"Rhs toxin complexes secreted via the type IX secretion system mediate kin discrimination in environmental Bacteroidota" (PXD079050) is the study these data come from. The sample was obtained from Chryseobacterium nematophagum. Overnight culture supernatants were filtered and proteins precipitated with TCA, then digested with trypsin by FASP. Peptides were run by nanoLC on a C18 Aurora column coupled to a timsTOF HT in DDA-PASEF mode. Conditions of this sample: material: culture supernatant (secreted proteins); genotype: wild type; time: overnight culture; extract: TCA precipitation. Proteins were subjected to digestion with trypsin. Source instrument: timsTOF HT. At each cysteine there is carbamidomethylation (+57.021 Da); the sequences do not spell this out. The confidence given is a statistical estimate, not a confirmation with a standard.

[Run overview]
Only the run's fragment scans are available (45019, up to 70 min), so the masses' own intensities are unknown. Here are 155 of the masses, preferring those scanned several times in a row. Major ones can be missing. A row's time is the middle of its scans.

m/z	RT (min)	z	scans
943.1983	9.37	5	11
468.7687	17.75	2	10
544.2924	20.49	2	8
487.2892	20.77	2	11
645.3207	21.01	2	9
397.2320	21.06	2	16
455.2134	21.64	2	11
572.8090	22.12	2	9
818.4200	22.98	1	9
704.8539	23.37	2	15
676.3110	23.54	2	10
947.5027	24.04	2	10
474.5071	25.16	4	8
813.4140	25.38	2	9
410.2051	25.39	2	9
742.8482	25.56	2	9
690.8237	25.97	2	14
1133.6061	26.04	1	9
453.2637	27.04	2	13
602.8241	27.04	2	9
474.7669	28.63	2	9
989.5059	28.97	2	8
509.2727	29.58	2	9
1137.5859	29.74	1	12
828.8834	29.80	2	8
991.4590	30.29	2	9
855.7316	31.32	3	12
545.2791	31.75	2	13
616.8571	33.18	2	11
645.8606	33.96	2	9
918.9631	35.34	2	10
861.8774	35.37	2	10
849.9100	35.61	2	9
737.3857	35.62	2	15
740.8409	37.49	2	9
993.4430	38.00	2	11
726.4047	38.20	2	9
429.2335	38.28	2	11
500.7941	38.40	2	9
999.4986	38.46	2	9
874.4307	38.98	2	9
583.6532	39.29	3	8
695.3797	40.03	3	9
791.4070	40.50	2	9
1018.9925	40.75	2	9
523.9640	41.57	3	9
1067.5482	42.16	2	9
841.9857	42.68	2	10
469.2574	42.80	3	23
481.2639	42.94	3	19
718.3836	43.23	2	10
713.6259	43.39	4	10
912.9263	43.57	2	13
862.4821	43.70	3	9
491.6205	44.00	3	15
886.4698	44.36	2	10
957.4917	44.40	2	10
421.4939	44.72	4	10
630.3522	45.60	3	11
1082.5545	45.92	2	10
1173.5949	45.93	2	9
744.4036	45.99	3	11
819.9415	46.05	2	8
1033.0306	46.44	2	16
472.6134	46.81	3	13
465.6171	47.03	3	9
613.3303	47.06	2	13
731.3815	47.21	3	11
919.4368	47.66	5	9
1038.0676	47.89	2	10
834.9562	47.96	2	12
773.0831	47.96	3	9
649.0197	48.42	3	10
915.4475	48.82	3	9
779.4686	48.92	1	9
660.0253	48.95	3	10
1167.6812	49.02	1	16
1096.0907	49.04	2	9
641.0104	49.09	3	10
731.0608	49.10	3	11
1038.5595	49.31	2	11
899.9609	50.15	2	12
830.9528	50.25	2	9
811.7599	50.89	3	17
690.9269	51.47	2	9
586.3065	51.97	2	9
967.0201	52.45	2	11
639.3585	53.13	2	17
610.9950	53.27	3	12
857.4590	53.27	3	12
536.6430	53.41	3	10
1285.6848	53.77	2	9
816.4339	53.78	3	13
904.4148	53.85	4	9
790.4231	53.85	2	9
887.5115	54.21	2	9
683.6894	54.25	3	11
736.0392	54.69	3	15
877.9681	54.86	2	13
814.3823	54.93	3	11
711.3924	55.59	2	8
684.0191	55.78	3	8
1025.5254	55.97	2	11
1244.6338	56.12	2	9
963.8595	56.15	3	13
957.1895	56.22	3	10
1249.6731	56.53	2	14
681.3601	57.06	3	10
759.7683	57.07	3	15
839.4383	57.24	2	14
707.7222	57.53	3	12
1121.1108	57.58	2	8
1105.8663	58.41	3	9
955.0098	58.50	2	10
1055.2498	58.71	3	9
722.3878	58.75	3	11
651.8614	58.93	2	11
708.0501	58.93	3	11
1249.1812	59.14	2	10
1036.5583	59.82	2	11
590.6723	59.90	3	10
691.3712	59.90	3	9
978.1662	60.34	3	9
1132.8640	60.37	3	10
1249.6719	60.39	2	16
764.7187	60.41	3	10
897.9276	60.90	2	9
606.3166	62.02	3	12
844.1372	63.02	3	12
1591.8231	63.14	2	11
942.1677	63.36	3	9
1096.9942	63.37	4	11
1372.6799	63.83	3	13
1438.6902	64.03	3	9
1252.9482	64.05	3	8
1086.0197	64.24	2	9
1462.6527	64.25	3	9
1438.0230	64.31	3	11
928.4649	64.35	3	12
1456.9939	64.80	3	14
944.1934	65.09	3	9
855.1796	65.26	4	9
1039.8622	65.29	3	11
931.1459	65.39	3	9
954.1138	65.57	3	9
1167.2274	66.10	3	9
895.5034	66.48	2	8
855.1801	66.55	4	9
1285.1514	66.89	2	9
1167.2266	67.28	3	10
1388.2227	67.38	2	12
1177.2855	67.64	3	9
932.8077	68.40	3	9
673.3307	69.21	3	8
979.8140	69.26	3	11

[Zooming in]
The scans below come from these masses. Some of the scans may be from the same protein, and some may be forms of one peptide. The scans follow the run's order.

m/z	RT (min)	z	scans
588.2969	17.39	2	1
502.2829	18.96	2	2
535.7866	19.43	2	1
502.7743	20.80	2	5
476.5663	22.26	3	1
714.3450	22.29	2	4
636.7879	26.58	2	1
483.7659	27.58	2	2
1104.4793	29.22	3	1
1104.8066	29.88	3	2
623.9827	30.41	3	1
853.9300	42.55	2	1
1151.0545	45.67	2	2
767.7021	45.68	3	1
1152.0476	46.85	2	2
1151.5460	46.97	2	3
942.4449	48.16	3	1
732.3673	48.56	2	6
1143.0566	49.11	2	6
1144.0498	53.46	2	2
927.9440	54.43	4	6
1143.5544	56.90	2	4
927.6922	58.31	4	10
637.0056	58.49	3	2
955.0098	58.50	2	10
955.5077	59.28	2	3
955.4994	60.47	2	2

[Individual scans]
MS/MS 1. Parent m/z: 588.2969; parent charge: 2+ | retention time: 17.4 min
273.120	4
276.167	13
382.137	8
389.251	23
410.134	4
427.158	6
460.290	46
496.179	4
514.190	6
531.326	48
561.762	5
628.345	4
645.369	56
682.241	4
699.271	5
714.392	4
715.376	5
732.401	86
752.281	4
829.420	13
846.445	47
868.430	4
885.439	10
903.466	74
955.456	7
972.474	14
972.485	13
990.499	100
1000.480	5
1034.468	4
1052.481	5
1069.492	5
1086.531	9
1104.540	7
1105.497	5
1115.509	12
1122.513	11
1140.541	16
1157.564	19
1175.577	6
Peak labels:
m/z 276.167: y2 +TR
m/z 389.251: y3 +I
m/z 460.290: y4 +A
m/z 531.326: y5 +A
m/z 645.369: y6 +N
m/z 732.401: y7 +S
m/z 846.445: y8 +N
m/z 903.466: y9 +G
m/z 990.499: y10 +S
m/z 1104.540: y11 +N
m/z 273.120: b3 +ANS
m/z 628.345: y6-NH3
m/z 714.392: y7-H2O
m/z 715.376: y7-NH3
m/z 829.420: y8-NH3
m/z 972.485: y10-H2O
m/z 1086.531: y11-H2O
m/z 427.158: b5-NH3
m/z 514.190: b6-NH3
m/z 699.271: b8-NH3
m/z 1175.577: precursor
Top hit: ANSGNSNAAITR
P(correct): 0.99
Source protein: RHS repeat-associated core domain-containing protein (D1632_15395, A0A3M7L9P9)

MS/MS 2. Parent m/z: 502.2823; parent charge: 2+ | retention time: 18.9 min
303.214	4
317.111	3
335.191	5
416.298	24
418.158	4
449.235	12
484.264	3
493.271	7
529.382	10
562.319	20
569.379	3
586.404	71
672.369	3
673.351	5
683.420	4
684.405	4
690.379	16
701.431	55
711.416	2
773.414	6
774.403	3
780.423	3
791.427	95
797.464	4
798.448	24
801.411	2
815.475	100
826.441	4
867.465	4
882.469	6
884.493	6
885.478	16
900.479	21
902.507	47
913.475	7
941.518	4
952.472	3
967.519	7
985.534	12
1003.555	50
Peak labels:
m/z 303.214: y2 +KR
m/z 416.298: y3 +L
m/z 529.382: y4 +I
m/z 586.404: y5 +G
m/z 701.431: y6 +D
m/z 815.475: y7 +N
m/z 902.507: y8 +S
m/z 418.158: b4
m/z 569.379: y5-NH3
m/z 683.420: y6-H2O
m/z 684.405: y6-NH3
m/z 797.464: y7-H2O
m/z 798.448: y7-NH3
m/z 884.493: y8-H2O
m/z 885.478: y8-NH3
m/z 493.271: precursor-H2O++
m/z 1003.555: precursor
m/z 317.111: internal SND
Top hit: TSNDGILKR
P(correct): 0.99
Source protein: RHS repeat-associated core domain-containing protein (D1632_15395, A0A3M7L9P9)
Probable second peptide in the scan: NVTQINTSK (2+, m/z 502.77): y3 335.191, y4 449.235, y5 562.319, y6 690.379, y7 791.427

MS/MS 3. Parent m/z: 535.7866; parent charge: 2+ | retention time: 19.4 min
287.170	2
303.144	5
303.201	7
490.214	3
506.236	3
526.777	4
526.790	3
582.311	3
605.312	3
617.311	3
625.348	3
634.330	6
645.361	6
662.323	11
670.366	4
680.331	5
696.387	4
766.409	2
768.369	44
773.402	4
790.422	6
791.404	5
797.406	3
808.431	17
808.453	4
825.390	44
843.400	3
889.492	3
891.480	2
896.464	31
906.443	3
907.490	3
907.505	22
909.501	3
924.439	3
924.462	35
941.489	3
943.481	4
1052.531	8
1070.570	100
Peak labels:
m/z 303.201: y3 +GVK
m/z 645.361: y6 +RAD
m/z 808.431: y7 +Y
m/z 907.505: y8 +V
m/z 582.311: b4
m/z 768.369: b6 +AD
m/z 825.390: b7 +G
m/z 924.462: b8 +V
m/z 790.422: y7-H2O
m/z 791.404: y7-NH3
m/z 889.492: y8-H2O
m/z 906.443: b8-H2O
m/z 896.464: a8
m/z 526.777: precursor-H2O++
m/z 1070.570: precursor
m/z 506.236: internal YRAD
Top hit: YVYRADGVK
P(correct): 0.99
Source protein: RHS repeat-associated core domain-containing protein (D1632_15395, A0A3M7L9P9)

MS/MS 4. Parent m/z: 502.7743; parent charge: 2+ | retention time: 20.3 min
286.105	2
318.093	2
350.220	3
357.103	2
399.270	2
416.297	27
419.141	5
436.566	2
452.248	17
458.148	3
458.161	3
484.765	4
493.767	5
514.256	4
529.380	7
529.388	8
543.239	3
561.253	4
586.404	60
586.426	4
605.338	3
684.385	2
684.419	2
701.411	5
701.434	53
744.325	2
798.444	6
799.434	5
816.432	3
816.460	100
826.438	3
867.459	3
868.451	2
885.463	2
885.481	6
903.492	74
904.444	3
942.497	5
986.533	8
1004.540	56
Relative to scan 2, this peptide measures about 0.98 Da heavier. Recurring here: that scan's y3, y4, y5 and y6. Moved by the same mass: scan 2's b4 to 419.141, y7 to 816.460, y8 to 903.492.
Peak labels:
m/z 416.297: y3 +LKR
m/z 529.380: y4 +I
m/z 586.404: y5 +G
m/z 701.434: y6 +D
m/z 816.460: y7 +N(deam)
m/z 903.492: y8 +S
m/z 452.248: y8++
m/z 419.141: b4
m/z 399.270: y3-NH3
m/z 798.444: y7-H2O
m/z 799.434: y7-NH3
m/z 885.481: y8-H2O
m/z 286.105: b3-H2O
m/z 458.148: b5-H2O
m/z 493.767: precursor-H2O++
m/z 1004.540: precursor
m/z 318.093: internal SN(deam)D
Top hit: TSN(deam)DGILKR
P(correct): 0.99
Source protein: RHS repeat-associated core domain-containing protein (D1632_15395, A0A3M7L9P9)

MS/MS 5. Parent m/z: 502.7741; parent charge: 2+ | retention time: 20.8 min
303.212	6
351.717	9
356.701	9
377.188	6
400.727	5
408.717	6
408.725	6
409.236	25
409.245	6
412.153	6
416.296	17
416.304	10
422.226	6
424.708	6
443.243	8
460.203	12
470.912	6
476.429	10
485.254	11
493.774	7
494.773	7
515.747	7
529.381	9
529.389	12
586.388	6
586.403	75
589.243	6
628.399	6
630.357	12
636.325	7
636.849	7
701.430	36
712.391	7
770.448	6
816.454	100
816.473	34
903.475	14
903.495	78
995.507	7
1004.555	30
The same precursor as scan 4. The peaks in common include scan 4's y3, y4, y5, y6, y7 and y8.
Peak labels:
m/z 303.212: y2 +KR
m/z 416.296: y3 +L
m/z 529.381: y4 +I
m/z 586.403: y5 +G
m/z 701.430: y6 +D
m/z 816.454: y7 +N(deam)
m/z 408.725: y7++
m/z 903.495: y8 +S
m/z 589.243: b6
m/z 443.243: y8-H2O++
Top hit: TSN(deam)DGILKR
P(correct): 0.99
Source protein: RHS repeat-associated core domain-containing protein (D1632_15395, A0A3M7L9P9)

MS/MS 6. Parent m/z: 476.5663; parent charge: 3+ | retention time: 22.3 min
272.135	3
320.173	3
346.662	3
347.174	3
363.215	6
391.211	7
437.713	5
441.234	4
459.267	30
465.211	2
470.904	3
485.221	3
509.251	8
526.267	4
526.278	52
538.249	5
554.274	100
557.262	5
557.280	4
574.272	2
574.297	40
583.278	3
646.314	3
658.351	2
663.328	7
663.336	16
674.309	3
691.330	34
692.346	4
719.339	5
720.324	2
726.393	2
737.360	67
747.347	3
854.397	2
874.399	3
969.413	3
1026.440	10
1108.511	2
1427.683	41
Peak labels:
m/z 459.267: y4
m/z 574.297: y5 +D
m/z 737.360: y6 +Y
m/z 874.399: y7 +H
m/z 437.713: y7++
m/z 1108.511: y9 +AY
m/z 320.173: b2 +RY
m/z 391.211: b3 +A
m/z 554.274: b4 +Y
m/z 691.330: b5 +H
m/z 854.397: b6 +Y
m/z 969.413: b7 +D
m/z 485.221: b7++
m/z 1026.440: b8 +G
m/z 272.135: y2-NH3
m/z 557.262: y5-NH3
m/z 719.339: y6-H2O
m/z 720.324: y6-NH3
m/z 674.309: b5-NH3
m/z 363.215: a3
m/z 526.278: a4
m/z 663.336: a5
m/z 1427.683: precursor
Top hit: RYAYHYDGLNR
P(correct): 0.99
Source protein: RHS repeat-associated core domain-containing protein (D1632_15395, A0A3M7L9P9)

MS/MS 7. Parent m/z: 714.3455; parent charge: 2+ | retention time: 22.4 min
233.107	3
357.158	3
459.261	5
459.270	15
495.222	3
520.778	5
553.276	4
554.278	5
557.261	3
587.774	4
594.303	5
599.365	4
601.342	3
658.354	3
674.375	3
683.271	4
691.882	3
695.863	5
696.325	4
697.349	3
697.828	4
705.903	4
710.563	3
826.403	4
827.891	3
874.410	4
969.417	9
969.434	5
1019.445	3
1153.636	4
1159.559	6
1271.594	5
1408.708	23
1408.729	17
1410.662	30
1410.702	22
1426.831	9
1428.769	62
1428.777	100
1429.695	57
The same neutral mass as scan 6, at another charge and at about the same time. The peaks in common include that scan's b4, b7, y4 and y7.
Peak labels:
m/z 459.270: y4
m/z 874.410: y7 +HYD
m/z 1271.594: y10 +YAY
m/z 554.278: b4
m/z 969.417: b7 +HYD
m/z 557.261: y5-NH3
Top hit: RYAYHYDGLNR
P(correct): 0.90
Source protein: RHS repeat-associated core domain-containing protein (D1632_15395, A0A3M7L9P9)

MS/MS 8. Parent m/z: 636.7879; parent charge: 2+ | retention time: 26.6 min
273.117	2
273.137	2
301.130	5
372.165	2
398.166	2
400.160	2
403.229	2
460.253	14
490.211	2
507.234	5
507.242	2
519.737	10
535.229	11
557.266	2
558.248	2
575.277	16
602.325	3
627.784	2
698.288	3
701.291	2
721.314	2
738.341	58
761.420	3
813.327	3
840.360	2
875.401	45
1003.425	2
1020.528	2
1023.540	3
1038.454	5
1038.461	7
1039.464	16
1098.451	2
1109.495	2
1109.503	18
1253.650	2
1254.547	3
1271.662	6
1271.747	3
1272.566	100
Peak labels:
m/z 403.229: y3 +LN(deam)R
m/z 460.253: y4 +G
m/z 575.277: y5 +D
m/z 738.341: y6 +Y
m/z 875.401: y7 +H
m/z 1038.461: y8 +Y
m/z 519.737: y8++
m/z 1109.503: y9 +A
m/z 398.166: b3 +YAY
m/z 535.229: b4 +H
m/z 698.288: b5 +Y
m/z 813.327: b6 +D
m/z 1098.451: b9 +GLN(deam)
m/z 273.117: y2-NH3
m/z 557.266: y5-H2O
m/z 558.248: y5-NH3
m/z 721.314: y6-NH3
m/z 507.234: a4
m/z 627.784: precursor-H2O++
m/z 1272.566: precursor
m/z 273.137: internal YH-CO
m/z 301.130: internal YH
m/z 372.165: internal AYH
Top hit: YAYHYDGLN(deam)R
P(correct): 0.98
Source protein: RHS repeat-associated core domain-containing protein (D1632_15395, A0A3M7L9P9)

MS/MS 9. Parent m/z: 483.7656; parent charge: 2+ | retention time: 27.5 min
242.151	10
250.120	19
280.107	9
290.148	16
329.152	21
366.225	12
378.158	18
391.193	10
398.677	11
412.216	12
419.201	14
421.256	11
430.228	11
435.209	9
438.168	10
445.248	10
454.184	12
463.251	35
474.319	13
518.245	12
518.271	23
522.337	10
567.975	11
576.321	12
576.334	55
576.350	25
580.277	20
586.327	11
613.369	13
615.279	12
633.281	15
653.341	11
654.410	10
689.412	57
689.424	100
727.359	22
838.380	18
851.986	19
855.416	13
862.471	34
Peak labels:
m/z 463.251: y5
m/z 576.334: y6 +L
m/z 689.424: y7 +I
m/z 391.193: b3 +NYI
m/z 445.248: y5-H2O
m/z 250.120: a2
Top hit: NYILGGTTK
P(correct): 0.90
Source protein: RHS repeat-associated core domain-containing protein (D1632_15395, A0A3M7L9P9)

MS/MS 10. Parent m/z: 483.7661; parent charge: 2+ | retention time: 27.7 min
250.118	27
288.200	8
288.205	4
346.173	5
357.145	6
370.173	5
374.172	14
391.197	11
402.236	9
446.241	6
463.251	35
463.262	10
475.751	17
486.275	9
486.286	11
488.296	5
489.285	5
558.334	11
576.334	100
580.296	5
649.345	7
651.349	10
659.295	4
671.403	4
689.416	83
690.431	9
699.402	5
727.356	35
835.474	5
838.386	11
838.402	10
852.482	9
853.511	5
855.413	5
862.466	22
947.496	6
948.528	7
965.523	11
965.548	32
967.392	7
The same precursor as scan 9 and at about the same time. Recurring here: scan 9's b3, y5, y6 and y7.
Peak labels:
m/z 463.251: y5
m/z 576.334: y6 +L
m/z 689.416: y7 +I
m/z 852.482: y8 +Y
m/z 391.197: b3 +NYI
m/z 671.403: y7-H2O
m/z 374.172: b3-NH3
m/z 486.275: b4-H2O
m/z 250.118: a2
Top hit: NYILGGTTK
P(correct): 0.99
Source protein: RHS repeat-associated core domain-containing protein (D1632_15395, A0A3M7L9P9)

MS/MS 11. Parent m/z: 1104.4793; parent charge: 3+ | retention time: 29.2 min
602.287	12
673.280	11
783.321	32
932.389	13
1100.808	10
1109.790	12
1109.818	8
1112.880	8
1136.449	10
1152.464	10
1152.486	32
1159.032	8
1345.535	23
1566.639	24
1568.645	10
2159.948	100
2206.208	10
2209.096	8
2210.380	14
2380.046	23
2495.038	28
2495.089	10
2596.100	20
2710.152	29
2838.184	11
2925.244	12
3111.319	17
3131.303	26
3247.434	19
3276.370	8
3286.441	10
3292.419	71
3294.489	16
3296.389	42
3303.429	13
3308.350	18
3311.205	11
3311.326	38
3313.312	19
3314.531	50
Peak labels:
m/z 1345.535: y12
m/z 673.280: y12++
m/z 783.321: y14++ +GY
m/z 2159.948: y21
m/z 2380.046: y23 +GY
m/z 2495.038: y24 +D
m/z 2596.100: y25 +T
m/z 2710.152: y26 +N
m/z 2838.184: y27 +Q
m/z 2925.244: y28 +S
m/z 3111.319: y30 +DA
m/z 602.287: b6
m/z 932.389: b9 +NTD
m/z 1152.486: b11 +GY
Top hit: VTDASQNTDGYPGGGNVIGYDNNGNM(ox)TSHPDK
P(correct): 0.90
Source protein: RHS repeat-associated core domain-containing protein (D1632_15395, A0A3M7L9P9)

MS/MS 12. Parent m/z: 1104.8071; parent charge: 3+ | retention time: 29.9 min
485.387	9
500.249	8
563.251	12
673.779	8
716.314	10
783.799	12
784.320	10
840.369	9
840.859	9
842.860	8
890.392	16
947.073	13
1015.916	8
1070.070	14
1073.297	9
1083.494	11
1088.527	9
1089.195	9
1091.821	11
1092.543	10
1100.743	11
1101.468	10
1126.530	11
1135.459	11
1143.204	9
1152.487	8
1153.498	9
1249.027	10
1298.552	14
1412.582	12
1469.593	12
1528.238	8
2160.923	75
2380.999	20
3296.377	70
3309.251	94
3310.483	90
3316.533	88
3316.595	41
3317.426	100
Peak labels:
m/z 673.779: y12++
m/z 783.799: y14++ +GY
m/z 2160.923: y21
m/z 2380.999: y23 +GY
m/z 716.314: b7
m/z 1152.487: b11
m/z 1153.498: y22-H2O++
m/z 1135.459: b11-NH3
Top hit: VTDASQNTDGYPGGGNVIGYDNN(deam)GNM(ox)TSHPDK
P(correct): 0.35
Could also be: VTDASQNTDGYPGGGNVIGYDN(deam)NGNM(ox)TSHPDK - 0.10; VTDASQNTDGYPGGGNVIGYDNNGN(deam)M(ox)TSHPDK - 0.10
Source protein: RHS repeat-associated core domain-containing protein (D1632_15395, A0A3M7L9P9), if the peptide is right

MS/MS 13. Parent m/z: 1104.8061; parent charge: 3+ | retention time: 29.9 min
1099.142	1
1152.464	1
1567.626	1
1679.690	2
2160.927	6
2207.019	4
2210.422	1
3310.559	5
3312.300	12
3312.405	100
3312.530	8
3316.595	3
Peak labels:
m/z 1679.690: y15
m/z 2160.927: y21
m/z 1152.464: b11
m/z 1099.142: precursor-NH3+++
m/z 3312.405: precursor
Top hit: VTDASQNTDGYPGGGNVIGYDNN(deam)GNM(ox)TSHPDK
P(correct): 0.40
Could also be: VTDASQNTDGYPGGGNVIGYDN(deam)NGNM(ox)TSHPDK - 0.10; VTDASQNTDGYPGGGNVIGYDNNGN(deam)M(ox)TSHPDK - 0.10
Source protein: RHS repeat-associated core domain-containing protein (D1632_15395, A0A3M7L9P9), if the peptide is right

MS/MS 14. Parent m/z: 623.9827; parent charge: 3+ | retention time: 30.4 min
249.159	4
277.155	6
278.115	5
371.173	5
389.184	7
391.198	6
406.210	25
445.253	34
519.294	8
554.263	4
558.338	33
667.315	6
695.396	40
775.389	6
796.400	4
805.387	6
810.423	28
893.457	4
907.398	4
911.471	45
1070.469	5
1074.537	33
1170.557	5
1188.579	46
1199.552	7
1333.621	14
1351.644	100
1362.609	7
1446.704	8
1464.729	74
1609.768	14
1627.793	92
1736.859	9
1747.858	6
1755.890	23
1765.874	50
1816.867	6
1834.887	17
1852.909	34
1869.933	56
Peak labels:
m/z 445.253: y4
m/z 558.338: y5 +L
m/z 695.396: y6 +H
m/z 810.423: y7 +D
m/z 911.471: y8 +T
m/z 1074.537: y9 +Y
m/z 1188.579: y10 +N
m/z 1351.644: y11 +Y
m/z 1464.729: y12 +I
m/z 1627.793: y13 +Y
m/z 1755.890: y14 +K
m/z 406.210: b3 +NKY
m/z 519.294: b4 +I
m/z 796.400: b6 +YN
m/z 893.457: y8-H2O
m/z 667.315: y11-H2O++
m/z 1609.768: y13-H2O
m/z 805.387: y13-H2O++
m/z 389.184: b3-NH3
m/z 1869.933: precursor
m/z 249.159: internal YI-CO
m/z 277.155: internal YI
m/z 278.115: internal YN
m/z 391.198: internal IYN
m/z 554.263: internal YIYN
Top hit: NKYIYNYTDHLGNVR
P(correct): 0.99
Source protein: RHS repeat-associated core domain-containing protein (D1632_15395, A0A3M7L9P9)

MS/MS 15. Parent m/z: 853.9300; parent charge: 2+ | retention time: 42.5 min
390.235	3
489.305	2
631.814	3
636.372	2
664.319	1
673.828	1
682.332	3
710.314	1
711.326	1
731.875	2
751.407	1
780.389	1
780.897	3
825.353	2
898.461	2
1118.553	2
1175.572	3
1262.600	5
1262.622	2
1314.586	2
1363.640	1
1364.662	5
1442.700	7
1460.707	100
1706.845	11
Peak labels:
m/z 390.235: y3 +KN(deam)K
m/z 489.305: y4 +V
m/z 636.372: y5 +F
m/z 751.407: y6 +D
m/z 898.461: y7 +F
m/z 1118.553: y9 +GY
m/z 1175.572: y10 +G
m/z 1262.600: y11 +S
m/z 631.814: y11++
m/z 1363.640: y12 +T
m/z 682.332: y12++
m/z 1460.707: y13 +P
m/z 780.389: y14++ +V
m/z 673.828: y12-NH3++
m/z 1442.700: y13-H2O
m/z 1706.845: precursor
Top hit: FVPTSGGYFDFVKN(deam)K
P(correct): 0.98
Source protein: RHS repeat-associated core domain-containing protein (D1632_15395, A0A3M7L9P9)

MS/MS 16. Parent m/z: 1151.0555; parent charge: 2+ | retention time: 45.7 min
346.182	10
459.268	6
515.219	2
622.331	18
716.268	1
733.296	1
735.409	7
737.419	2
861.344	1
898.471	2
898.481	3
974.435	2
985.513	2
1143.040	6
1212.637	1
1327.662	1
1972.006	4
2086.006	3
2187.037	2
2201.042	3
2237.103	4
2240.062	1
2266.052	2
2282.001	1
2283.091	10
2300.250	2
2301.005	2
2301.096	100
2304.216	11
Peak labels:
m/z 346.182: y3 +GNR
m/z 459.268: y4 +L
m/z 622.331: y5 +Y
m/z 735.409: y6 +I
m/z 898.481: y7 +Y
m/z 985.513: y8 +S
m/z 1212.637: y10 +NL
m/z 1327.662: y11 +D
m/z 2086.006: y18
m/z 2187.037: y19 +T
m/z 515.219: b5
m/z 733.296: b7 +AM(ox)
m/z 861.344: b8 +Q
m/z 974.435: b9 +I
m/z 716.268: b7-NH3
m/z 2301.096: precursor
Top hit: NTNGQAM(ox)QIDNLSYIYLGNR
P(correct): 0.99
Source protein: RHS repeat-associated core domain-containing protein (D1632_15395, A0A3M7L9P9)

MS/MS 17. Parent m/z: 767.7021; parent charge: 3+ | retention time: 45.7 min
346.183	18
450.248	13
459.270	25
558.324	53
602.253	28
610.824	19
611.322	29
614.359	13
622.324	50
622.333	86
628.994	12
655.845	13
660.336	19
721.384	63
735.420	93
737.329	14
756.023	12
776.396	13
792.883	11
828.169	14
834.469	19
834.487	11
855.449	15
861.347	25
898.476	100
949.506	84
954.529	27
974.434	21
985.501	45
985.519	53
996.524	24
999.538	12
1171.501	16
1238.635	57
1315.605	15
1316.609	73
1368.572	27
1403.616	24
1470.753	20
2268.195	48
Same neutral mass as scan 16, at another charge and at about the same time. Shared peaks include scan 16's b8, b9, y3, y4, y5, y6, y7 and y8.
Peak labels:
m/z 346.183: y3 +GNR
m/z 459.270: y4 +L
m/z 622.333: y5 +Y
m/z 735.420: y6 +I
m/z 898.476: y7 +Y
m/z 985.519: y8 +S
m/z 861.347: b8
m/z 974.434: b9 +I
m/z 1316.609: b12 +DNL
m/z 1403.616: b13 +S
m/z 776.396: y13-NH3++
Top hit: NTNGQAM(ox)QIDNLSYIYLGNR
P(correct): 0.90
Source protein: RHS repeat-associated core domain-containing protein (D1632_15395, A0A3M7L9P9)

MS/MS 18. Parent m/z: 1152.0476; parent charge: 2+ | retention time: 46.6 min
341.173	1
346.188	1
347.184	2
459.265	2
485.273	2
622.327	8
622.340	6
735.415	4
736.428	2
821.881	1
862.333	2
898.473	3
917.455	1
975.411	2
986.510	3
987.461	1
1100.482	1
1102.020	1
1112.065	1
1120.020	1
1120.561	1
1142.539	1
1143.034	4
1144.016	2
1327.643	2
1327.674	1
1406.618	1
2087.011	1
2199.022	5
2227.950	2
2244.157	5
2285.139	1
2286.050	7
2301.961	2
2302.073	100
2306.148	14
Peak labels:
m/z 346.188: y3 +GNR
m/z 459.265: y4 +L
m/z 622.327: y5 +Y
m/z 735.415: y6 +I
m/z 898.473: y7 +Y
m/z 1327.674: y11
m/z 862.333: b8
m/z 975.411: b9 +I
m/z 1142.539: precursor-H2O++
m/z 1143.034: precursor-NH3++
m/z 2302.073: precursor
Top hit: N(deam)TNGQAM(ox)QIDNLSYIYLGNR via the M+1 peak
P(correct): 0.60
Could also be: NTNGQAM(ox)Q(deam)IDNLSYIYLGNR via the M+1 peak - 0.30
Source protein: RHS repeat-associated core domain-containing protein (D1632_15395, A0A3M7L9P9)

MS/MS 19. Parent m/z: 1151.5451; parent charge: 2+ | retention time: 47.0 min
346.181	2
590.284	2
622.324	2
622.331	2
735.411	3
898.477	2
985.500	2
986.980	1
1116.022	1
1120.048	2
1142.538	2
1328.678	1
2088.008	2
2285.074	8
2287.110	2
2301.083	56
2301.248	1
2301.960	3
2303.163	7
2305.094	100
Peak labels:
m/z 346.181: y3 +GNR
m/z 622.331: y5 +YL
m/z 735.411: y6 +I
m/z 898.477: y7 +Y
m/z 985.500: y8 +S
m/z 1142.538: precursor-H2O++
Top hit: NTN(deam)GQAM(ox)QIDNLSYIYLGNR
P(correct): 0.25
Could also be: NTNGQAM(ox)Q(deam)IDNLSYIYLGNR - 0.20; NTNGQ(deam)AM(ox)QIDNLSYIYLGNR - 0.20; NTNGQAM(ox)QIDN(deam)LSYIYLGNR - 0.15
Source protein: RHS repeat-associated core domain-containing protein (D1632_15395, A0A3M7L9P9), if the peptide is right

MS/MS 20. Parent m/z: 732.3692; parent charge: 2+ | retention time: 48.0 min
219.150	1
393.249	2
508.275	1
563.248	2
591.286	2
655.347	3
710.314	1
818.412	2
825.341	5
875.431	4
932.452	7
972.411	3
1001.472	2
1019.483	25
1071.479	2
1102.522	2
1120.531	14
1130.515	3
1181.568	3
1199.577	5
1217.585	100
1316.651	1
Compared with scan 15, this peptide measures about 243.12 Da lighter. Moved by the same mass: that scan's y5 to 393.249 (y3 here), y6 to 508.275 (y4 here), y7 to 655.347 (y5 here), y9 to 875.431 (y7 here), y10 to 932.452 (y8 here).
Peak labels:
m/z 393.249: y3 +FVK
m/z 508.275: y4 +D
m/z 655.347: y5 +F
m/z 818.412: y6 +Y
m/z 875.431: y7 +G
m/z 932.452: y8 +G
m/z 1019.483: y9 +S
m/z 1120.531: y10 +T
m/z 1217.585: y11 +P
m/z 1316.651: y12 +V
m/z 1071.479: b10
m/z 1001.472: y9-H2O
m/z 1102.522: y10-H2O
m/z 1199.577: y11-H2O
m/z 219.150: a2
m/z 563.248: internal PTSGGY
Top hit: FVPTSGGYFDFVK
P(correct): 0.99
Source protein: RHS repeat-associated core domain-containing protein (D1632_15395, A0A3M7L9P9)

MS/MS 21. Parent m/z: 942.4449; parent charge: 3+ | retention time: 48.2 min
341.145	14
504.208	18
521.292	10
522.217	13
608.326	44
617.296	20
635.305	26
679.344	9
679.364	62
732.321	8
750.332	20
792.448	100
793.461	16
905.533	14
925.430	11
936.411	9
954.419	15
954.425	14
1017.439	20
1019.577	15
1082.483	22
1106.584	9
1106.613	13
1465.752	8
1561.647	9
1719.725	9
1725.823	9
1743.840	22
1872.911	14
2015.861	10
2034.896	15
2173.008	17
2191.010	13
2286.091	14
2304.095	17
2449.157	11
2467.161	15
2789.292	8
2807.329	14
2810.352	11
Peak labels:
m/z 521.292: y5
m/z 608.326: y6 +S
m/z 679.364: y7 +A
m/z 792.448: y8 +L
m/z 905.533: y9 +I
m/z 1019.577: y10 +N
m/z 1106.613: y11 +S
m/z 1465.752: y15
m/z 1743.840: y17 +YD
m/z 2191.010: y21
m/z 2304.095: y22 +L
m/z 2467.161: y23 +Y
m/z 522.217: b4
m/z 635.305: b5 +L
m/z 750.332: b6 +D
m/z 954.419: b8 +GF
m/z 1082.483: b9 +Q
m/z 1561.647: b13
m/z 1719.725: b15 +GT
m/z 1725.823: y17-H2O
m/z 2173.008: y21-H2O
m/z 2286.091: y22-H2O
m/z 2449.157: y23-H2O
m/z 341.145: b3-H2O
m/z 504.208: b4-H2O
m/z 617.296: b5-H2O
m/z 732.321: b6-H2O
m/z 936.411: b8-H2O
m/z 2015.861: b18-H2O
Top hit: ETQYLDGFQYDNSGTSNILASSSSLK
P(correct): 0.99
Source protein: RHS repeat-associated core domain-containing protein (D1632_15395, A0A3M7L9P9)

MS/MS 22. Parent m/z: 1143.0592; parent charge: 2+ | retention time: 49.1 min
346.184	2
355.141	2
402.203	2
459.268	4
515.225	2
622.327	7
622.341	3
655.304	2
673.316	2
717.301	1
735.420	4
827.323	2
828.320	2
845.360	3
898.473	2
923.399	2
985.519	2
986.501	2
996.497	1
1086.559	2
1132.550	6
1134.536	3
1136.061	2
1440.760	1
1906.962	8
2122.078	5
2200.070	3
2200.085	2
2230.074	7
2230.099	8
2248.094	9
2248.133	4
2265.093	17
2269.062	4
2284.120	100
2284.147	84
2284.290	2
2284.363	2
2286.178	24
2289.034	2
Compared with scan 17, this peptide measures about 15.98 Da lighter. The peaks in common include scan 17's y3, y4, y5, y6, y7 and y8. Shifted by that mass: that scan's b8 to 845.360.
Peak labels:
m/z 346.184: y3 +GNR
m/z 459.268: y4 +L
m/z 622.327: y5 +Y
m/z 735.420: y6 +I
m/z 898.473: y7 +Y
m/z 985.519: y8 +S
m/z 1440.760: y12
m/z 515.225: b5
m/z 717.301: b7 +AM
m/z 845.360: b8 +Q
m/z 828.320: b8-NH3
m/z 1134.536: precursor-NH3++
Top hit: NTNGQAMQIDNLSYIYLGNR
P(correct): 0.90
Source protein: RHS repeat-associated core domain-containing protein (D1632_15395, A0A3M7L9P9)

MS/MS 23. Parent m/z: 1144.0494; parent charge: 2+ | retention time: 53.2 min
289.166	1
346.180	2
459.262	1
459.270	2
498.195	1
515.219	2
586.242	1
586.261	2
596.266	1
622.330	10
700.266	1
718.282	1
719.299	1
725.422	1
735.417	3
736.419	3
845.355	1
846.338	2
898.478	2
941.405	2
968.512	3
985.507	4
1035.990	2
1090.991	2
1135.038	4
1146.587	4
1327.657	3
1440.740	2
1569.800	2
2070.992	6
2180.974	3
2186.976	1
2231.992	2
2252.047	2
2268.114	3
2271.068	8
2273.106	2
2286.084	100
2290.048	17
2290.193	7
Peak labels:
m/z 289.166: y2 +NR
m/z 346.180: y3 +G
m/z 459.270: y4 +L
m/z 622.330: y5 +Y
m/z 735.417: y6 +I
m/z 898.478: y7 +Y
m/z 985.507: y8 +S
m/z 1327.657: y11 +DNL
m/z 1440.740: y12 +I
m/z 1569.800: y13 +Q(deam)
m/z 2070.992: y18
m/z 1035.990: y18++
m/z 515.219: b5
m/z 586.261: b6 +A
m/z 846.338: b8 +MQ(deam)
m/z 498.195: b5-NH3
m/z 700.266: b7-NH3
m/z 941.405: b9-H2O
m/z 1135.038: precursor-NH3++
m/z 2286.084: precursor
m/z 736.419: y6 M+1
Top hit: NTNGQAMQ(deam)IDNLSYIYLGNR via the M+1 peak
P(correct): 0.90
Source protein: RHS repeat-associated core domain-containing protein (D1632_15395, A0A3M7L9P9)

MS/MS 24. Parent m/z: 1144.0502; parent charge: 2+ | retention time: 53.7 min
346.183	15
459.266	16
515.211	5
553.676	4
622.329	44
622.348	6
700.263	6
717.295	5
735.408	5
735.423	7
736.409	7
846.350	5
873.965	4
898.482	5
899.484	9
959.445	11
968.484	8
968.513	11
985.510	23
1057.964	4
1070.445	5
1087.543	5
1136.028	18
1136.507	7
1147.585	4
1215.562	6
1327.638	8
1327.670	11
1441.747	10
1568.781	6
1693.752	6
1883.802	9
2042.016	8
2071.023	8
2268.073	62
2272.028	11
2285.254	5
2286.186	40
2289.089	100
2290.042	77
Peak labels:
m/z 346.183: y3 +GNR
m/z 459.266: y4 +L
m/z 622.329: y5 +Y
m/z 735.408: y6 +I
m/z 898.482: y7 +Y
m/z 985.510: y8 +S
m/z 1327.670: y11 +DNL
m/z 1568.781: y13 +QI
m/z 2071.023: y18
m/z 846.350: b8
m/z 968.484: y8-NH3
m/z 700.263: b7-H2O
m/z 736.409: y6 M+1
m/z 899.484: y7 M+1
Top hit: NTN(deam)GQAMQIDNLSYIYLGNR via the M+1 peak
P(correct): 0.70
Could also be: N(deam)TNGQAMQIDNLSYIYLGNR via the M+1 peak - 0.15
Source protein: RHS repeat-associated core domain-containing protein (D1632_15395, A0A3M7L9P9)

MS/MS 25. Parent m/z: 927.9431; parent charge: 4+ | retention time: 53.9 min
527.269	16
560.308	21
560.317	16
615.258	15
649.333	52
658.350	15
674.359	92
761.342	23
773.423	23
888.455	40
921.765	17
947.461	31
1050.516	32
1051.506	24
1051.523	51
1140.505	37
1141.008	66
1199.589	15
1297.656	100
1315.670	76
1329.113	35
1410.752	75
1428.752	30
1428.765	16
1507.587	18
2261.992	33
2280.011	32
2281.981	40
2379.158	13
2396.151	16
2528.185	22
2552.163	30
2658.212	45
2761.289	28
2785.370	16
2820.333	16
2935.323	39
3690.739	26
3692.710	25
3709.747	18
Peak labels:
m/z 560.317: y5
m/z 674.359: y6 +N
m/z 773.423: y7 +V
m/z 888.455: y8 +D
m/z 1051.523: y9 +Y
m/z 2280.011: y20
m/z 1140.505: y20++
m/z 2761.289: y25
m/z 947.461: b8
m/z 1315.670: b12
m/z 1428.752: b13 +L
m/z 2528.185: b23
m/z 1329.113: b24++ +E
m/z 2820.333: b25 +Y
m/z 2935.323: b26 +D
m/z 2261.992: y20-H2O
m/z 1297.656: b12-H2O
m/z 649.333: b12-H2O++
m/z 1410.752: b13-H2O
m/z 2379.158: b22-H2O
m/z 1141.008: y20++ M+1
Top hit: LLYGHYAEPLGTLPQADHFGESMEYDVNGNITR via the M+1 peak
P(correct): 0.90
Source protein: RHS repeat-associated core domain-containing protein (D1632_15395, A0A3M7L9P9)

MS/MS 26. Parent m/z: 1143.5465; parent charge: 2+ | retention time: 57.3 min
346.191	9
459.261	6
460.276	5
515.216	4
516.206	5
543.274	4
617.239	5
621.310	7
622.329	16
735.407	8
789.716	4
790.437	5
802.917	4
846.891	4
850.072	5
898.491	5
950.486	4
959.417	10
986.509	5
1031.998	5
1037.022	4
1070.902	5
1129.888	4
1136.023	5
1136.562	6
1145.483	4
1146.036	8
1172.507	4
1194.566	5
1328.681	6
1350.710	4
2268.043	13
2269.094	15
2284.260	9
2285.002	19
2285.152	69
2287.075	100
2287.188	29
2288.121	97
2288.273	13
Peak labels:
m/z 459.261: y4
m/z 622.329: y5 +Y
m/z 735.407: y6 +I
m/z 898.491: y7 +Y
m/z 516.206: b5
m/z 959.417: b9
Top hit: NTN(deam)GQAMQIDNLSYIYLGNR
P(correct): 0.40
Could also be: NTNGQAMQ(deam)IDNLSYIYLGNR - 0.15; NTNGQ(deam)AMQIDNLSYIYLGNR - 0.15
Source protein: RHS repeat-associated core domain-containing protein (D1632_15395, A0A3M7L9P9), if the peptide is right

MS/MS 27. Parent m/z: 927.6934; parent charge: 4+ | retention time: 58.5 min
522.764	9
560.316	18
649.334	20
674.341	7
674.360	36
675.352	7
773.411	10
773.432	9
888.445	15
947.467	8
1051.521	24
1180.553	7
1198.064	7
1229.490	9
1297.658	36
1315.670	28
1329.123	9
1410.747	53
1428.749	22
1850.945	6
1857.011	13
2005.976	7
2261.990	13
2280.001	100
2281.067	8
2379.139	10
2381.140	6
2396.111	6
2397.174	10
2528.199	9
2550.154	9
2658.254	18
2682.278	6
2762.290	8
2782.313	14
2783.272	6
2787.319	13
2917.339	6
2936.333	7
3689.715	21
Peak labels:
m/z 560.316: y5
m/z 674.360: y6 +N
m/z 773.432: y7 +V
m/z 888.445: y8 +D
m/z 1051.521: y9 +Y
m/z 1180.553: y10 +E
m/z 2280.001: y20
m/z 947.467: b8
m/z 522.764: b9++ +P
m/z 1315.670: b12 +LGT
m/z 1428.749: b13 +L
m/z 2397.174: b22
m/z 2528.199: b23 +M
m/z 1329.123: b24++ +E
m/z 2261.990: y20-H2O
m/z 1297.658: b12-H2O
m/z 649.334: b12-H2O++
m/z 1410.747: b13-H2O
m/z 2379.139: b22-H2O
m/z 2917.339: b26-H2O
Top hit: LLYGHYAEPLGTLPQADHFGESMEYDVNGNITR
P(correct): 0.90
Source protein: RHS repeat-associated core domain-containing protein (D1632_15395, A0A3M7L9P9)

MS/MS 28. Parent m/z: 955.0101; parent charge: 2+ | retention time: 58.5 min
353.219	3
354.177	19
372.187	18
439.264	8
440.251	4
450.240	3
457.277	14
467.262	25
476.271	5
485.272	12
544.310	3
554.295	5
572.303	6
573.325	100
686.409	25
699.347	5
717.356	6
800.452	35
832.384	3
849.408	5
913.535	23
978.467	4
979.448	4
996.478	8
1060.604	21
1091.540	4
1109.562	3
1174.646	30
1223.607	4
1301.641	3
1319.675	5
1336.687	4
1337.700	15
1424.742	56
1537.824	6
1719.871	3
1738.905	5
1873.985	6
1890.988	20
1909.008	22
Peak labels:
m/z 476.271: y4
m/z 573.325: y5 +P
m/z 686.409: y6 +L
m/z 800.452: y7 +N
m/z 913.535: y8 +L
m/z 1060.604: y9 +F
m/z 1174.646: y10 +N
m/z 1337.700: y11 +Y
m/z 1424.742: y12 +S
m/z 1537.824: y13 +I
m/z 1738.905: y15 +NS
m/z 372.187: b4
m/z 485.272: b5 +I
m/z 572.303: b6 +S
m/z 849.408: b8 +YN
m/z 996.478: b9 +F
m/z 1109.562: b10 +L
m/z 1223.607: b11 +N
m/z 1336.687: b12 +L
m/z 354.177: b4-H2O
m/z 467.262: b5-H2O
m/z 554.295: b6-H2O
m/z 717.356: b7-H2O
m/z 832.384: b8-NH3
m/z 978.467: b9-H2O
m/z 979.448: b9-NH3
m/z 457.277: a5
m/z 544.310: a6
m/z 1909.008: precursor
Top hit: GINSISYNFLNLPSEIK
P(correct): 0.99
Source protein: RHS repeat-associated core domain-containing protein (D1632_15395, A0A3M7L9P9)

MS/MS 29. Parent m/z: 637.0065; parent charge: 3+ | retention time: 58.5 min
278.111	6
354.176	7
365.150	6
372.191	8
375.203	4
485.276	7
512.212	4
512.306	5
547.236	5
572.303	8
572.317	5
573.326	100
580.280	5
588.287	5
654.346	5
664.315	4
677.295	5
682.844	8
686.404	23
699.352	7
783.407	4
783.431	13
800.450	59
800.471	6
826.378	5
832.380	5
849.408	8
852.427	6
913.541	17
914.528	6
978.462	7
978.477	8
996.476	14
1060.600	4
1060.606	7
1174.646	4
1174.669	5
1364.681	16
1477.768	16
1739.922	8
The same neutral mass as scan 28, in a different charge state and at about the same time. Recurring here: that scan's b8, b9, y5, y6, y7, y8, y9 and y10.
Peak labels:
m/z 573.326: y5
m/z 686.404: y6 +L
m/z 800.450: y7 +N
m/z 913.541: y8 +L
m/z 1060.606: y9 +F
m/z 1174.646: y10 +N
m/z 372.191: b4
m/z 485.276: b5 +I
m/z 572.303: b6 +S
m/z 849.408: b8 +YN
m/z 996.476: b9 +F
m/z 783.431: y7-NH3
m/z 354.176: b4-H2O
m/z 832.380: b8-NH3
m/z 978.462: b9-H2O
m/z 278.111: internal YN
m/z 375.203: internal NFL
m/z 512.212: internal SYNF
Top hit: GINSISYNFLNLPSEIK
P(correct): 0.99
Source protein: RHS repeat-associated core domain-containing protein (D1632_15395, A0A3M7L9P9)

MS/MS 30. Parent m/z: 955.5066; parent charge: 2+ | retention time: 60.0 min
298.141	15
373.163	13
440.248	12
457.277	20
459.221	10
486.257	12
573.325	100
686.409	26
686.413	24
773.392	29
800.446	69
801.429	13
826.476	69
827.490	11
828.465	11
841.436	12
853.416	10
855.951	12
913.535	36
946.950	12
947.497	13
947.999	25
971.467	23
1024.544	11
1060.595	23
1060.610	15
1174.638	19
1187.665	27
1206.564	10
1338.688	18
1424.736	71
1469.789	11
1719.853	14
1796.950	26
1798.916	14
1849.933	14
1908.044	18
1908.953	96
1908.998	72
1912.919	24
Compared with scan 28, this peptide measures about 0.99 Da heavier. Shared peaks include scan 28's y5, y6, y7, y8, y9, y10 and y12. Moved by the same mass: scan 28's b5 to 486.257.
Peak labels:
m/z 573.325: y5
m/z 686.409: y6 +L
m/z 800.446: y7 +N
m/z 913.535: y8 +L
m/z 457.277: y8++
m/z 1060.610: y9 +F
m/z 1174.638: y10 +N
m/z 1424.736: y12 +SY
m/z 486.257: b5
m/z 1206.564: b11-H2O
Top hit: GIN(deam)SISYNFLNLPSEIK
P(correct): 0.70
Could also be: GINSISYNFLNLPSEIK via the M+1 peak - 0.15
Source protein: RHS repeat-associated core domain-containing protein (D1632_15395, A0A3M7L9P9)

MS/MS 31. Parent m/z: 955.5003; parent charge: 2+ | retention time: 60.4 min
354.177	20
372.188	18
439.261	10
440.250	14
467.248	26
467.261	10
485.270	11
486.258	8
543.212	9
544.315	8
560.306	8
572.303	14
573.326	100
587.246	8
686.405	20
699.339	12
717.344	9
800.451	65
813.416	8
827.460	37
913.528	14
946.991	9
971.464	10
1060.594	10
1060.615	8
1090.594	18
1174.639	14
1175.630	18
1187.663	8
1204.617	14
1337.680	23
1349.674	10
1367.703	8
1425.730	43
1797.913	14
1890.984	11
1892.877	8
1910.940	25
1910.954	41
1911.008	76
Against scan 28, the neutral mass is about 0.98 Da heavier. Shared peaks include scan 28's b4, b5, b6, y5, y6, y7, y8 and y9. Moved by the same mass: that scan's b12 to 1337.680, y10 to 1175.630, y12 to 1425.730.
Peak labels:
m/z 573.326: y5
m/z 686.405: y6 +L
m/z 800.451: y7 +N
m/z 913.528: y8 +L
m/z 1060.594: y9 +F
m/z 1175.630: y10 +N(deam)
m/z 1425.730: y12 +SY
m/z 813.416: y14++ +SI
m/z 372.188: b4
m/z 485.270: b5 +I
m/z 572.303: b6 +S
m/z 1337.680: b12
m/z 354.177: b4-H2O
m/z 467.261: b5-H2O
m/z 717.344: b7-H2O
m/z 946.991: precursor-NH3++
Top hit: GINSISYN(deam)FLNLPSEIK
P(correct): 0.99
Source protein: RHS repeat-associated core domain-containing protein (D1632_15395, A0A3M7L9P9)

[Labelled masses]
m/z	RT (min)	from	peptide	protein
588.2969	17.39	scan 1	ANSGNSNAAITR	RHS repeat-associated core domain-containing protein (A0A3M7L9P9)
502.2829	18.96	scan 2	TSNDGILKR	RHS repeat-associated core domain-containing protein (A0A3M7L9P9)
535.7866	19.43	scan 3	YVYRADGVK	RHS repeat-associated core domain-containing protein (A0A3M7L9P9)
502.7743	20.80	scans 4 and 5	TSN(deam)DGILKR	RHS repeat-associated core domain-containing protein (A0A3M7L9P9)
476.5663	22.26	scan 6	RYAYHYDGLNR	RHS repeat-associated core domain-containing protein (A0A3M7L9P9)
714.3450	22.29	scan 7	RYAYHYDGLNR	RHS repeat-associated core domain-containing protein (A0A3M7L9P9)
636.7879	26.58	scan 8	YAYHYDGLN(deam)R	RHS repeat-associated core domain-containing protein (A0A3M7L9P9)
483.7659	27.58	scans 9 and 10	NYILGGTTK	RHS repeat-associated core domain-containing protein (A0A3M7L9P9)
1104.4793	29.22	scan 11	VTDASQNTDGYPGGGNVIGYDNNGNM(ox)TSHPDK	RHS repeat-associated core domain-containing protein (A0A3M7L9P9)
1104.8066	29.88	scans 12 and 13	VTDASQNTDGYPGGGNVIGYDNN(deam)GNM(ox)TSHPDK (only a guess)	RHS repeat-associated core domain-containing protein (A0A3M7L9P9), if the peptide is right
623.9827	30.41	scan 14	NKYIYNYTDHLGNVR	RHS repeat-associated core domain-containing protein (A0A3M7L9P9)
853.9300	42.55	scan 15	FVPTSGGYFDFVKN(deam)K	RHS repeat-associated core domain-containing protein (A0A3M7L9P9)
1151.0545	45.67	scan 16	NTNGQAM(ox)QIDNLSYIYLGNR	RHS repeat-associated core domain-containing protein (A0A3M7L9P9)
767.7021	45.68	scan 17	NTNGQAM(ox)QIDNLSYIYLGNR	RHS repeat-associated core domain-containing protein (A0A3M7L9P9)
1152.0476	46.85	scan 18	N(deam)TNGQAM(ox)QIDNLSYIYLGNR via the M+1 peak (uncertain)	RHS repeat-associated core domain-containing protein (A0A3M7L9P9)
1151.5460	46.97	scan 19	NTN(deam)GQAM(ox)QIDNLSYIYLGNR (only a guess)	RHS repeat-associated core domain-containing protein (A0A3M7L9P9), if the peptide is right
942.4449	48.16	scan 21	ETQYLDGFQYDNSGTSNILASSSSLK	RHS repeat-associated core domain-containing protein (A0A3M7L9P9)
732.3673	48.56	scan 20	FVPTSGGYFDFVK	RHS repeat-associated core domain-containing protein (A0A3M7L9P9)
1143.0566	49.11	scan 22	NTNGQAMQIDNLSYIYLGNR	RHS repeat-associated core domain-containing protein (A0A3M7L9P9)
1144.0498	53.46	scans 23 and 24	NTNGQAMQ(deam)IDNLSYIYLGNR via the M+1 peak	RHS repeat-associated core domain-containing protein (A0A3M7L9P9)
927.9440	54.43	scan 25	LLYGHYAEPLGTLPQADHFGESMEYDVNGNITR via the M+1 peak	RHS repeat-associated core domain-containing protein (A0A3M7L9P9)
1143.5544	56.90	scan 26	NTN(deam)GQAMQIDNLSYIYLGNR (only a guess)	RHS repeat-associated core domain-containing protein (A0A3M7L9P9), if the peptide is right
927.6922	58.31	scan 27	LLYGHYAEPLGTLPQADHFGESMEYDVNGNITR	RHS repeat-associated core domain-containing protein (A0A3M7L9P9)
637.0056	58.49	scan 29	GINSISYNFLNLPSEIK	RHS repeat-associated core domain-containing protein (A0A3M7L9P9)
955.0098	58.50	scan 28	GINSISYNFLNLPSEIK	RHS repeat-associated core domain-containing protein (A0A3M7L9P9)
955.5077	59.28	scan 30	GIN(deam)SISYNFLNLPSEIK (uncertain)	RHS repeat-associated core domain-containing protein (A0A3M7L9P9)
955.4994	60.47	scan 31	GINSISYN(deam)FLNLPSEIK	RHS repeat-associated core domain-containing protein (A0A3M7L9P9)

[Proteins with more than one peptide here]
- Scans 1, 2, 3, 4, 5, 6, 7, 8, 9, 10, 11, 14, 15, 16, 17, 18, 20, 21, 22, 23, 24, 25, 27, 28, 29, 30 and 31: 14 peptides of RHS repeat-associated core domain-containing protein (D1632_15395, A0A3M7L9P9). These scans cover residues 593-644, 651-670, 674-743 and 747-809 of its 1097 residues. Scans 12, 13, 19 and 26 may belong here too.